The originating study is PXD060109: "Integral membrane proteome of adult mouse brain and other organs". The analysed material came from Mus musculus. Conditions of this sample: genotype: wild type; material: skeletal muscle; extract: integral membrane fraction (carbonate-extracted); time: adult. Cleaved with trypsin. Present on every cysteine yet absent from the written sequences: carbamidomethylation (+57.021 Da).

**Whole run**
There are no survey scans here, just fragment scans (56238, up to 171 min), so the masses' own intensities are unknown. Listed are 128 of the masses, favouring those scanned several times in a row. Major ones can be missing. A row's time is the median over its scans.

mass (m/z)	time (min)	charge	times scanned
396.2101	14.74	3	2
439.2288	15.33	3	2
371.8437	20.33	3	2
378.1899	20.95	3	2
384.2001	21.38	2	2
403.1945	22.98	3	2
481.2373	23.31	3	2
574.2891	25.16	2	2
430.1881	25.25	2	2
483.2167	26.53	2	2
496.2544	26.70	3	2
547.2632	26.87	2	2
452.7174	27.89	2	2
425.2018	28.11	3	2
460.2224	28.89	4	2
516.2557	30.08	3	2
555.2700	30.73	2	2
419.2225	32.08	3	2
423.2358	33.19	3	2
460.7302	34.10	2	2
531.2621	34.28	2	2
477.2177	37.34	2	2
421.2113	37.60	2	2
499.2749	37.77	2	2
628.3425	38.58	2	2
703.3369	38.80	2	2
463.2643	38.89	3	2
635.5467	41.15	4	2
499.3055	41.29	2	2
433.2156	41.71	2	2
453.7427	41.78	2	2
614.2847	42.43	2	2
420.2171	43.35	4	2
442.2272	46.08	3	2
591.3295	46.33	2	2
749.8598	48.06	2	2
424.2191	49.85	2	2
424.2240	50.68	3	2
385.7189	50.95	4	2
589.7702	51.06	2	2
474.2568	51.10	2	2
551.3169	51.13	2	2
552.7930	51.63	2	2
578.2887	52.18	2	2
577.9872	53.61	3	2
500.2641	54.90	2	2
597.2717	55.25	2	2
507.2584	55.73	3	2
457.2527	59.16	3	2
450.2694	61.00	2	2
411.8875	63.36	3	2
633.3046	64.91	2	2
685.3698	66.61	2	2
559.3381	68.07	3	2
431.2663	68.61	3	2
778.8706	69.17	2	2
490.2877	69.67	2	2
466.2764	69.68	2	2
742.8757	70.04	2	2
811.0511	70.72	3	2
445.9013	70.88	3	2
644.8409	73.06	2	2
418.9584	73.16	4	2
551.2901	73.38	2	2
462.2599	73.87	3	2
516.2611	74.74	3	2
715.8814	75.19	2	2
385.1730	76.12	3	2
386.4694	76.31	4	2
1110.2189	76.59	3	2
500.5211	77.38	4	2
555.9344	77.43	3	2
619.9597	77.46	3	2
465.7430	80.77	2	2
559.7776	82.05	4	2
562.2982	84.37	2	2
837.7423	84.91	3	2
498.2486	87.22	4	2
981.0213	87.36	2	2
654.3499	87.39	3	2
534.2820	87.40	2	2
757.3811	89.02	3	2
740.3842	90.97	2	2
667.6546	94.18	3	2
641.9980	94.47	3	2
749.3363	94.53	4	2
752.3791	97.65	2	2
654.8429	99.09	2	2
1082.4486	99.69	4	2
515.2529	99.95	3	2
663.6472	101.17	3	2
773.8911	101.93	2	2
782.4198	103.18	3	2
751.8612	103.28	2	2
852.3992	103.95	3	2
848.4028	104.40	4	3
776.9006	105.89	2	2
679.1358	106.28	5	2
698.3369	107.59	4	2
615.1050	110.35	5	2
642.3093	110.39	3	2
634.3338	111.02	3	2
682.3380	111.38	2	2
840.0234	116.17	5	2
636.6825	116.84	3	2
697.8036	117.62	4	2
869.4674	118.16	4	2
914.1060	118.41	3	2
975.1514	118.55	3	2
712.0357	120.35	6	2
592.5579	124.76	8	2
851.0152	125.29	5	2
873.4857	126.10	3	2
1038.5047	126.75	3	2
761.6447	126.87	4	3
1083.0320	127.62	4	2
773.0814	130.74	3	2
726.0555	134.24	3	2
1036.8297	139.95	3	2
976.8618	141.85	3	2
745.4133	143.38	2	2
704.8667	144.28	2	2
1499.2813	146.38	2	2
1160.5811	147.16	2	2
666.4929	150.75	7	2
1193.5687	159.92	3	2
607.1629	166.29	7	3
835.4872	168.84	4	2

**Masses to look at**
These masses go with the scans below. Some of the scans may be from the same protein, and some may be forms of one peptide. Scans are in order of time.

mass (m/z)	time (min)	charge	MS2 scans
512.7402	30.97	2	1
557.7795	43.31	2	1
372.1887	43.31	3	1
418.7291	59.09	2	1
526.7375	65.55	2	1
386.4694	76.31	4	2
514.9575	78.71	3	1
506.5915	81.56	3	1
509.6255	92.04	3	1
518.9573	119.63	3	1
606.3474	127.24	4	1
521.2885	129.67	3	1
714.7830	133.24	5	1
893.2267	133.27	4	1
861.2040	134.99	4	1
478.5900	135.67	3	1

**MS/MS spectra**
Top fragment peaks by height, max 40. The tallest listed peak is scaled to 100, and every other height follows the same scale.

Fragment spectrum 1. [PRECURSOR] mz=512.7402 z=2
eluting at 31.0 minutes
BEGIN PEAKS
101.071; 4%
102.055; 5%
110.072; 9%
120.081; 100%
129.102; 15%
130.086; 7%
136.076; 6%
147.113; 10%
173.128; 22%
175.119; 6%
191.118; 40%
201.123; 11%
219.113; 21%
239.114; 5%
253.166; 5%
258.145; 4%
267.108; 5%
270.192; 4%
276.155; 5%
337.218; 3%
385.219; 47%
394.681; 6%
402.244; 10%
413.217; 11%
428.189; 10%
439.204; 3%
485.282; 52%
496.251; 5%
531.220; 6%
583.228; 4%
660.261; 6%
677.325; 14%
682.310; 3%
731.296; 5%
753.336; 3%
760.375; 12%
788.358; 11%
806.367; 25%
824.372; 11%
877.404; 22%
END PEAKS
Annotated peaks:
102.055: E immonium
110.072: H immonium
120.081: F immonium
129.102: y1-H2O
130.086: y1-NH3
136.076: Y immonium
147.113: y1
191.118: a2
219.113: b2
239.114: internal TH
258.145: y2-H2O
267.108: internal HE
276.155: y2
394.681: y6-H2O^2
413.217: y3
439.204: y7^2
496.251: y4-H2O
531.220: internal EYTH
677.325: y5
788.358: y6-H2O
806.367: y6
877.404: y7
Candidate: FAEYTHEK
Conf.: high
Other contenders: none

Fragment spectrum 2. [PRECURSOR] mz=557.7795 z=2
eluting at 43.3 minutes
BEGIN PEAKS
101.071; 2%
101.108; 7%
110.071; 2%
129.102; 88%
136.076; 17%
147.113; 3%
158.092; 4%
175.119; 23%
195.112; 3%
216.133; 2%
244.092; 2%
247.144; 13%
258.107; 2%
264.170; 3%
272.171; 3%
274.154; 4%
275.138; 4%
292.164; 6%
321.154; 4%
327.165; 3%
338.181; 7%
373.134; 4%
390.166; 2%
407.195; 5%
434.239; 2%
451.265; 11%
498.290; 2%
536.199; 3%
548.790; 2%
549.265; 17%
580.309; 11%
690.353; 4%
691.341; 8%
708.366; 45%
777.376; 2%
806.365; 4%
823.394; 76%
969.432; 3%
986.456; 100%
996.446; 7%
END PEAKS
Annotated peaks:
101.071: Q immonium
101.108: a1
136.076: Y immonium
158.092: y1-NH3
175.119: y1
244.092: internal DQ
258.107: internal QE
264.170: a2
274.154: b2-H2O
275.138: b2-NH3
292.164: b2
321.154: y2-NH3
338.181: y2
373.134: internal DQE
390.166: b3-NH3
407.195: b3
434.239: y3-NH3
451.265: y3
536.199: internal YDQE
549.265: p-NH3^2
580.309: y4
690.353: y5-H2O
691.341: y5-NH3
708.366: y5
777.376: b6
806.365: y6-NH3
823.394: y6
969.432: y7-NH3
986.456: y7
Candidate: KYDQELYR
Conf.: high
Other contenders: none

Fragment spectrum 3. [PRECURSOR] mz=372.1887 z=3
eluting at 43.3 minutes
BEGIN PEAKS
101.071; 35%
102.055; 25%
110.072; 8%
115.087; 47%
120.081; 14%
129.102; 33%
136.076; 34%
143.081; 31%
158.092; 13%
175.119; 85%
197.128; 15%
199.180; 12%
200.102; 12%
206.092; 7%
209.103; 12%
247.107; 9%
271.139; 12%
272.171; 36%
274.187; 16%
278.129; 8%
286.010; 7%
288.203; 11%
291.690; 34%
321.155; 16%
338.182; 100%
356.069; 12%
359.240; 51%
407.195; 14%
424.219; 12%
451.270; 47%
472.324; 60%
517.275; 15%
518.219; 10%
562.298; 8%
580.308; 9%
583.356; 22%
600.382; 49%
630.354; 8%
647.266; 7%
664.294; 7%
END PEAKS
Same neutral mass as scan 2, in a different charge state and at about the same time. Recurring here: scan 2's b3, y1, y2, y3 and y4.
Annotated peaks:
101.071: Q immonium
102.055: E immonium
136.076: Y immonium
158.092: y1-NH3
175.119: y1
321.155: y2-NH3
338.182: y2
407.195: b3
451.270: y3
518.219: b4-NH3
562.298: y4-H2O
580.308: y4
647.266: b5-NH3
664.294: b5
Candidate: KYDQELYR
Conf.: high
Other contenders: none

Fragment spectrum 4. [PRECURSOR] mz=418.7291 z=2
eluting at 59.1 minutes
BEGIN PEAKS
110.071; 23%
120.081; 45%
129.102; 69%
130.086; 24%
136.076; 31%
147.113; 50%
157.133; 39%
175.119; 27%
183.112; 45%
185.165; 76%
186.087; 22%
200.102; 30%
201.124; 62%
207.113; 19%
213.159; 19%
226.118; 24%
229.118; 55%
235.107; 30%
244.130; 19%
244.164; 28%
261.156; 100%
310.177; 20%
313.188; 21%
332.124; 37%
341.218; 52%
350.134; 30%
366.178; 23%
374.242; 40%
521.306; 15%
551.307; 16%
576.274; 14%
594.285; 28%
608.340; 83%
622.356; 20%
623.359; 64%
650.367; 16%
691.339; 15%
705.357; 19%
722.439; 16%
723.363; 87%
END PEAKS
Annotated peaks:
120.081: F immonium
129.102: y1-H2O
130.086: y1-NH3
147.113: y1
201.124: a2
207.113: internal SF-CO
229.118: b2
235.107: internal SF
244.130: y2-NH3
261.156: y2
332.124: internal DSF-H2O
350.134: internal DSF
374.242: y3
521.306: y4
608.340: y5
705.357: y6-H2O
723.363: y6
Candidate: LDSFINK
Conf.: high
Other contenders: none
Probably mixed in: LDHLDPPQPPK (3+, m/z 419.56): y2 244.164, y3 341.218, b3 366.178, b5 594.285, b6 691.339

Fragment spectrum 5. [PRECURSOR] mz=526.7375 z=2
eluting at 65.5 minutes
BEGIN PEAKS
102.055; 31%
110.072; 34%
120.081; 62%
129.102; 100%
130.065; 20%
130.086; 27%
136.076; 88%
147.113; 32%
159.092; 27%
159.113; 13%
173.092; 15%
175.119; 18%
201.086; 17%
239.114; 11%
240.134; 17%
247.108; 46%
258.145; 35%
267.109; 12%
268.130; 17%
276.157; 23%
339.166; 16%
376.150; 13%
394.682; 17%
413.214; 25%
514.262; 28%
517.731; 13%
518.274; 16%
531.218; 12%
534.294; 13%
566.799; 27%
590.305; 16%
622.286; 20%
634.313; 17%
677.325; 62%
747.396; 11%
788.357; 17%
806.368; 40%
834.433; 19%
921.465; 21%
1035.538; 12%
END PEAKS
Compared with scan 1, this peptide measures about 27.99 Da heavier. Recurring here: scan 1's y1, y2, y3, y5 and y6. Moved by the same mass: that scan's b2 to 247.108.
Annotated peaks:
102.055: E immonium
110.072: H immonium
120.081: F immonium
129.102: y1-H2O
130.086: y1-NH3
136.076: Y immonium
147.113: y1
173.092: internal AE-CO
201.086: internal AE
239.114: internal TH
247.108: b2
258.145: y2-H2O
267.109: internal HE
276.157: y2
339.166: y5^2
376.150: b3
394.682: y6-H2O^2
413.214: y3
514.262: y4
517.731: p-H2O^2
531.218: internal EYTH
677.325: y5
788.357: y6-H2O
806.368: y6
Candidate: [Formyl]-FAEYTHEK
Conf.: fairly high
Other contenders: none

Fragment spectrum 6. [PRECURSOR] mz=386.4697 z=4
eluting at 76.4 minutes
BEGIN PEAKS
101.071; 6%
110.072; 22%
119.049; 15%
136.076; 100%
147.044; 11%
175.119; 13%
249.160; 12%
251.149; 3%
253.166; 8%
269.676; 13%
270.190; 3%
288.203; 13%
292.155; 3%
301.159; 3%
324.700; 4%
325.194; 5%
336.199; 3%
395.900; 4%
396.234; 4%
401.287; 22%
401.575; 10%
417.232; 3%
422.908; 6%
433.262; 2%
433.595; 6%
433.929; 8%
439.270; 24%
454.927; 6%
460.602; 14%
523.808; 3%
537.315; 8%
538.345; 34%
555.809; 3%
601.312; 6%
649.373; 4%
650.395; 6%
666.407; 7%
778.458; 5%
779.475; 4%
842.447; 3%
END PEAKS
Annotated peaks:
101.071: Q immonium
110.072: H immonium
136.076: Y immonium
175.119: y1
249.160: a2
251.149: internal HL
269.676: y4^2
270.190: y2-H2O
288.203: y2
325.194: y5-NH3^2
401.287: y3
422.908: y10^3
460.602: y11^3
523.808: y9-CH4SO^2
538.345: y4
555.809: y9^2
649.373: y5-NH3
666.407: y5
Candidate: YIRPSM[Oxidation]LQHLLR
Conf.: high
Other contenders: none

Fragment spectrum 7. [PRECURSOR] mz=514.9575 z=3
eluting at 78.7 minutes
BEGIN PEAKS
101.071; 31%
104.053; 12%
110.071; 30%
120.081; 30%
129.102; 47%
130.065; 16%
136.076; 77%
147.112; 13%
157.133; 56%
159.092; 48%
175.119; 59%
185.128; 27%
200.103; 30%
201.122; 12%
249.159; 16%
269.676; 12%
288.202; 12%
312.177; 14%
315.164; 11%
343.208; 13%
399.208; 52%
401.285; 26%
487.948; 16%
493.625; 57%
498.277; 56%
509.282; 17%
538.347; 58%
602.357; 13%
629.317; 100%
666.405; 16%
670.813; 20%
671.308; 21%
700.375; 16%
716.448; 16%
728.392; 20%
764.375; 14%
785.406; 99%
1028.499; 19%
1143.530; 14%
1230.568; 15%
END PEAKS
Same neutral mass as scan 6, in a different charge state, but 2 min later. Shared peaks include scan 6's y1, y2, y3, y4, y4^2 and y5.
Annotated peaks:
101.071: Q immonium
104.053: M immonium
110.071: H immonium
136.076: Y immonium
175.119: y1
249.159: a2
269.676: y4^2
288.202: y2
401.285: y3
493.625: p-CH4SO^3
498.277: y8-H2O^2
509.282: p-NH3^3
538.347: y4
666.405: y5
700.375: b6-CH4SO
764.375: b6
Candidate: YIRPSM[Oxidation]LQHLLR
Conf.: high
Other contenders: none

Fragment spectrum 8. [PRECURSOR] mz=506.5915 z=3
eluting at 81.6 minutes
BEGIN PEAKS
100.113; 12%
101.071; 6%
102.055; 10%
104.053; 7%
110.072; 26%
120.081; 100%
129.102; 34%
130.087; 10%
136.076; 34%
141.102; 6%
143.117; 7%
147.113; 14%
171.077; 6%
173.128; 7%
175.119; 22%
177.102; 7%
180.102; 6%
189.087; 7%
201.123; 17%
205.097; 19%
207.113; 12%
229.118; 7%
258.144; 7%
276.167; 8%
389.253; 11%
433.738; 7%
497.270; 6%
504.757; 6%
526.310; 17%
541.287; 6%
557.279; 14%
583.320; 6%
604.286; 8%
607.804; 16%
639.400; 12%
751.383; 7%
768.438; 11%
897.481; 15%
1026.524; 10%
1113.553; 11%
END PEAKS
Annotated peaks:
102.055: E immonium
110.072: H immonium
120.081: F immonium
171.077: internal TS-H2O
173.128: internal VT-CO
175.119: y1
177.102: a2
189.087: internal TS
201.123: internal VT
205.097: b2
258.144: internal GVT
276.167: y2
389.253: y3
504.757: y8-H2O^2
526.310: y4
557.279: y9^2
607.804: y10^2
639.400: y5
768.438: y6
897.481: y7
1026.524: y8
1113.553: y9
Candidate: FGVTSEEELHLTR
Conf.: high
Other contenders: none

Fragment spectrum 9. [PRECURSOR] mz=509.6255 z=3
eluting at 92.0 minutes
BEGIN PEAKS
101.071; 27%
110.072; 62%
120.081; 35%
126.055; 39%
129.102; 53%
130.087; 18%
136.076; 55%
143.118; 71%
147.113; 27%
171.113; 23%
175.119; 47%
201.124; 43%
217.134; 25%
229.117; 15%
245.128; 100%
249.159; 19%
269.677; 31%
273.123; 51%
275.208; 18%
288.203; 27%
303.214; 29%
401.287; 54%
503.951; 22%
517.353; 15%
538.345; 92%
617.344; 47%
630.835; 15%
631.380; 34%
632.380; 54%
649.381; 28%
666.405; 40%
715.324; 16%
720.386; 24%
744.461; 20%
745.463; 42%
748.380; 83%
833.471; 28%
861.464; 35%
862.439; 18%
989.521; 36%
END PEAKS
Compared with scan 6, the neutral mass is about 16.00 Da lighter. Recurring here: scan 6's y1, y2, y3, y4, y4^2 and y5.
Annotated peaks:
101.071: Q immonium
110.072: H immonium
136.076: Y immonium
175.119: y1
217.134: b3^2
249.159: a2
269.677: y4^2
288.203: y2
401.287: y3
503.951: p-NH3^3
538.345: y4
617.344: b5
649.381: y5-NH3
666.405: y5
720.386: a6
748.380: b6
833.471: a7
861.464: b7
989.521: b8
Candidate: YIRPSMLQHLLR
Conf.: high
Other contenders: none

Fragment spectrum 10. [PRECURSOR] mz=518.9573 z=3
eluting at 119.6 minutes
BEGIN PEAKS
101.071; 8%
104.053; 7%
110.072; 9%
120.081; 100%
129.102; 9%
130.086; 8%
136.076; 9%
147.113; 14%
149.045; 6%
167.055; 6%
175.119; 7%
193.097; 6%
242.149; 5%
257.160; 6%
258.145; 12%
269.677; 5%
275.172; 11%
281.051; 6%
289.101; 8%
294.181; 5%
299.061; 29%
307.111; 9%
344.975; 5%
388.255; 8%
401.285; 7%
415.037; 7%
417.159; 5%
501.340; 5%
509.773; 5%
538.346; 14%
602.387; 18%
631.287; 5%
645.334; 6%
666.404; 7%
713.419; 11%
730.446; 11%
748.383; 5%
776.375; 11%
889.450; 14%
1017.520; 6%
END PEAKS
Against scan 9, this peptide measures about 28.00 Da heavier. Shared peaks include that scan's y1, y3, y4, y4^2 and y5. Shifted by that mass: scan 9's b5 to 645.334, b6 to 776.375, b7 to 889.450, b8 to 1017.520.
Annotated peaks:
101.071: Q immonium
104.053: M immonium
110.072: H immonium
136.076: Y immonium
175.119: y1
269.677: y4^2
401.285: y3
538.346: y4
645.334: b5
666.404: y5
748.383: a6
776.375: b6
889.450: b7
1017.520: b8
Candidate: [Formyl]-YIRPSMLQHLLR
Conf.: low
Other contenders: YIRPS[Formyl]MLQHLLR (very low)
The site of the modification is ambiguous.

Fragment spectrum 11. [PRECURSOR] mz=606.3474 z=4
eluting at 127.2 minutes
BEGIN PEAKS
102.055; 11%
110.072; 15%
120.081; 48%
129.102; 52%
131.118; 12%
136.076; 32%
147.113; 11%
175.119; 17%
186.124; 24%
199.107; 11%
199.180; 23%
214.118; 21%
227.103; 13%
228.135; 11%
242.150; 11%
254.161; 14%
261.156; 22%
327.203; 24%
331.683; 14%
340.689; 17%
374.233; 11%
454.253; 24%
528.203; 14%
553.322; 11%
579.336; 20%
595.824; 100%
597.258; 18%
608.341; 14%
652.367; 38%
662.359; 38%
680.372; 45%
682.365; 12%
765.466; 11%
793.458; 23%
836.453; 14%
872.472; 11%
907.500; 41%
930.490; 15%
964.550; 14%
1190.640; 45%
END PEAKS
Compared with scan 4, the neutral mass is about 1585.92 Da heavier. Shared peaks include that scan's y1, y2 and y5.
Annotated peaks:
102.055: E immonium
120.081: F immonium
129.102: y1-H2O
147.113: y1
186.124: internal NV-CO
199.107: internal PE-CO
214.118: internal NV
227.103: internal PE
228.135: internal LN
254.161: b2
261.156: y2
327.203: internal LNV
331.683: b6-H2O^2
340.689: b6^2
454.253: b8^2
595.824: y10^2
608.341: y5
652.367: y11^2
662.359: b6-H2O
680.372: b6
765.466: a7
793.458: b7
836.453: y7
907.500: b8
964.550: y8
1190.640: y10
Candidate: PRPVETLNVIIPEKLDSFINK
Conf.: high
Other contenders: none

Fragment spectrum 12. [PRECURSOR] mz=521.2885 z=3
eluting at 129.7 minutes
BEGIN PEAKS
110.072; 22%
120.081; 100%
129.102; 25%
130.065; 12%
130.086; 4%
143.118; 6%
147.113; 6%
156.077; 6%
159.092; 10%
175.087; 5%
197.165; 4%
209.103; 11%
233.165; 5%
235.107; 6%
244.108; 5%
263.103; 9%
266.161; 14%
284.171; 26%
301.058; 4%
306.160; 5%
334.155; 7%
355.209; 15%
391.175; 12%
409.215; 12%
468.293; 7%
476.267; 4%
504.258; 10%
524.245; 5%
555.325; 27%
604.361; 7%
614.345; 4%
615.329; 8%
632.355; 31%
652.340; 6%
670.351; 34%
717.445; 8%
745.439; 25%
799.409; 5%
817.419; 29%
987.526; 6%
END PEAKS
Annotated peaks:
110.072: H immonium
120.081: F immonium
129.102: y1-H2O
130.086: y1-NH3
147.113: y1
159.092: W immonium
209.103: internal AH
235.107: internal FD-CO
244.108: internal WG
263.103: internal FD
266.161: y2-H2O
284.171: y2
306.160: internal FW-CO
334.155: internal FW
355.209: y3
391.175: internal FWG
409.215: y7^2
468.293: y4
504.258: internal LFWG
555.325: y5
604.361: a5
614.345: b5-H2O
615.329: b5-NH3
632.355: b5
652.340: y6-H2O
670.351: y6
717.445: a6
745.439: b6
799.409: y7-H2O
817.419: y7
987.526: y9
Candidate: KLFWGIFDSLAHK
Conf.: high
Other contenders: none

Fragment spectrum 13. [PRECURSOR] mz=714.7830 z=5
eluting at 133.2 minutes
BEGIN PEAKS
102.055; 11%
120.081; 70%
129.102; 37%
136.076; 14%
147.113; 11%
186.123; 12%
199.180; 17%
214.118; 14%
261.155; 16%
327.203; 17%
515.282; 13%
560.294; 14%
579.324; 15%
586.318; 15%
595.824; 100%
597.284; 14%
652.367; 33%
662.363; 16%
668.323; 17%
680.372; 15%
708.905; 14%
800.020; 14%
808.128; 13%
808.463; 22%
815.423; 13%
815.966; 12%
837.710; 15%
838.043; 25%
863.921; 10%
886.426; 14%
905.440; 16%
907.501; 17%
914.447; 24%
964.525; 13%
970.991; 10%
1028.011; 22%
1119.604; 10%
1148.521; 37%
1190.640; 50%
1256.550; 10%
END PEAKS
Relative to scan 11, this peptide measures about 1147.52 Da heavier. Shared peaks include scan 11's y1, y2, y10, y10^2 and y11^2. Moved by the same mass, divided by the ion's charge: that scan's b6^2 to 914.447 (b17^2 here), b8^2 to 1028.011 (b19^2 here).
Annotated peaks:
102.055: E immonium
120.081: F immonium
129.102: y1-H2O
147.113: y1
186.123: internal NV-CO
214.118: internal NV
261.155: y2
327.203: internal LNV
515.282: b5
579.324: internal PRPVE
586.318: b6
595.824: y10^2
652.367: y11^2
680.372: internal PRPVET
708.905: y12^2
808.128: y21^3
808.463: y21^3 isotope
863.921: b16^2
886.426: b9
905.440: b17-H2O^2
914.447: b17^2
970.991: b18^2
1028.011: b19^2
1148.521: b11
1190.640: y10
Candidate: KATVDAEGNFDPRPVETLNVIIPEKLDSFINK
Conf.: fairly high
Other contenders: none

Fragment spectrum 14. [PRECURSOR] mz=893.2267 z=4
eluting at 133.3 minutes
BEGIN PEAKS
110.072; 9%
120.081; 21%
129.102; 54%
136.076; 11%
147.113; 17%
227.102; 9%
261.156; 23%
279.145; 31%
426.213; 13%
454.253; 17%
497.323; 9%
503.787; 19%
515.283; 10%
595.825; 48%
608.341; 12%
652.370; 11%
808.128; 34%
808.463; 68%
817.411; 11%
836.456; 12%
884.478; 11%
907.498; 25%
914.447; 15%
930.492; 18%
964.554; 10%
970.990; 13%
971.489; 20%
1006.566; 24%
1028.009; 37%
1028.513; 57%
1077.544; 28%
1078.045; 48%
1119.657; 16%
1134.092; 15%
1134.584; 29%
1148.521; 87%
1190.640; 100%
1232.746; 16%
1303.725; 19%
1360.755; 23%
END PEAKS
Same neutral mass as scan 13, in a different charge state and at about the same time. Shared peaks include scan 13's b18^2, b19^2, y1, y2, y10, y10^2, y11^2 and y21^3.
Annotated peaks:
120.081: F immonium
129.102: y1-H2O
147.113: y1
227.102: internal PE
261.156: y2
515.283: b5
595.825: y10^2
608.341: y5
652.370: y11^2
808.128: y21^3
808.463: y21^3 isotope
836.456: y7
914.447: b17^2
964.554: y8
970.990: b18^2
971.489: b18^2 isotope
1028.009: b19^2
1028.513: b19^2 isotope
1077.544: b20^2
1078.045: b20^2 isotope
1134.092: b21^2
1134.584: b21^2 isotope
1148.521: b11
1190.640: y10
1303.725: y11
Candidate: KATVDAEGNFDPRPVETLNVIIPEKLDSFINK
Conf.: fairly high
Other contenders: none

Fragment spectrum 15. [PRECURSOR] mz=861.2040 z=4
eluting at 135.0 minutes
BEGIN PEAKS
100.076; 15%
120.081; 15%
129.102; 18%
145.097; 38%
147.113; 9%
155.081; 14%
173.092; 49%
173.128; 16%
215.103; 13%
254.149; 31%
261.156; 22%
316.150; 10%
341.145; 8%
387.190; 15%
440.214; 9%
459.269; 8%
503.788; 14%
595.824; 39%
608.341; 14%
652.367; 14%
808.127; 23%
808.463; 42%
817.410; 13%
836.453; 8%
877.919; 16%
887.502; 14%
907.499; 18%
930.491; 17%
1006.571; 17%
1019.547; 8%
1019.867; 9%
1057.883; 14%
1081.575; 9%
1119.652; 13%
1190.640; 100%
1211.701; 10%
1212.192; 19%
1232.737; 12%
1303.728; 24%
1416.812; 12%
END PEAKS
Against scan 14, the neutral mass is about 128.09 Da lighter. The peaks in common include scan 14's y2, y5, y7, y10, y10^2, y11, y11^2 and y21^3. Shifted by that mass: scan 14's b5 to 387.190 (b4 here).
Annotated peaks:
120.081: F immonium
129.102: y1-H2O
145.097: a2
147.113: y1
155.081: b2-H2O
173.092: b2
215.103: internal VD
254.149: b3-H2O
261.156: y2
316.150: internal TVD
387.190: b4
440.214: b5-H2O
595.824: y10^2
608.341: y5
652.367: y11^2
808.127: y21^3
808.463: y21^3 isotope
836.453: y7
1190.640: y10
1211.701: y21^2
1212.192: y21^2 isotope
1303.728: y11
1416.812: y12
Candidate: ATVDAEGNFDPRPVETLNVIIPEKLDSFINK
Conf.: fairly high
Other contenders: none

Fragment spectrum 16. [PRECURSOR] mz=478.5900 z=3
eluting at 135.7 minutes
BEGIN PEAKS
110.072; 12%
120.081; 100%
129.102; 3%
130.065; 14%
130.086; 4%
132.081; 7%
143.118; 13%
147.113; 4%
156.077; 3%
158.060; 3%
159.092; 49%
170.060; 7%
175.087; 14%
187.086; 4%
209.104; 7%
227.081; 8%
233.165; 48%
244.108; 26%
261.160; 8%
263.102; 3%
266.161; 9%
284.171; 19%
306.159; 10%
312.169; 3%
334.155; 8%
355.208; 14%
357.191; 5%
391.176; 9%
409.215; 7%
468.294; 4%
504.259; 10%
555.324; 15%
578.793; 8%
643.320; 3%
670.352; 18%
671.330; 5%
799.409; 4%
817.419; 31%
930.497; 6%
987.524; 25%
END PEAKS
Compared with scan 12, this peptide measures about 128.10 Da lighter. Recurring here: that scan's y2, y3, y4, y5, y6, y7, y7^2 and y9. Moved by the same mass: scan 12's b5 to 504.259 (b4 here).
Annotated peaks:
110.072: H immonium
120.081: F immonium
129.102: y1-H2O
130.086: y1-NH3
147.113: y1
159.092: W immonium
209.104: internal AH
233.165: a2
244.108: internal WG
261.160: b2
263.102: internal FD
266.161: y2-H2O
284.171: y2
306.159: internal FW-CO
334.155: internal FW
355.208: y3
357.191: internal WGI
391.176: internal FWG
409.215: y7^2
468.294: y4
504.259: b4
555.324: y5
578.793: y10-NH3^2
670.352: y6
799.409: y7-H2O
817.419: y7
930.497: y8
987.524: y9
Candidate: LFWGIFDSLAHK
Conf.: high
Other contenders: none

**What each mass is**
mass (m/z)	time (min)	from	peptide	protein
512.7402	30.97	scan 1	FAEYTHEK	Ryr1
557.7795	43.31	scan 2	KYDQELYR	Ryr1
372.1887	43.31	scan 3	KYDQELYR	Ryr1
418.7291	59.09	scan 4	LDSFINK	Ryr1
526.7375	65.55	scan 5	[Formyl]-FAEYTHEK	Ryr1
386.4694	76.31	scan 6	YIRPSM[Oxidation]LQHLLR	Ryr1
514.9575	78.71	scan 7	YIRPSM[Oxidation]LQHLLR	Ryr1
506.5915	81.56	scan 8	FGVTSEEELHLTR	Ryr1
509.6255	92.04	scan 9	YIRPSMLQHLLR	Ryr1
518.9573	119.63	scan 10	[Formyl]-YIRPSMLQHLLR (uncertain)	Ryr1, if the peptide is right
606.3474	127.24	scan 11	PRPVETLNVIIPEKLDSFINK	Ryr1
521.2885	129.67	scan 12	KLFWGIFDSLAHK	Ryr1
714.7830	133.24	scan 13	KATVDAEGNFDPRPVETLNVIIPEKLDSFINK	Ryr1
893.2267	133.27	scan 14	KATVDAEGNFDPRPVETLNVIIPEKLDSFINK	Ryr1
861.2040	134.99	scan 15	ATVDAEGNFDPRPVETLNVIIPEKLDSFINK	Ryr1
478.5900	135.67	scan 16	LFWGIFDSLAHK	Ryr1

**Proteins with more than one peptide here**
- Scans 1, 2, 3, 4, 5, 6, 7, 8, 9, 11, 12, 13, 14, 15 and 16: 10 peptides of Ryanodine receptor 1 (Ryr1, E9PZQ0). These scans cover residues 2614-2625, 2665-2698 and 2727-2766 of its 5035 residues. Scan 10 may belong here too.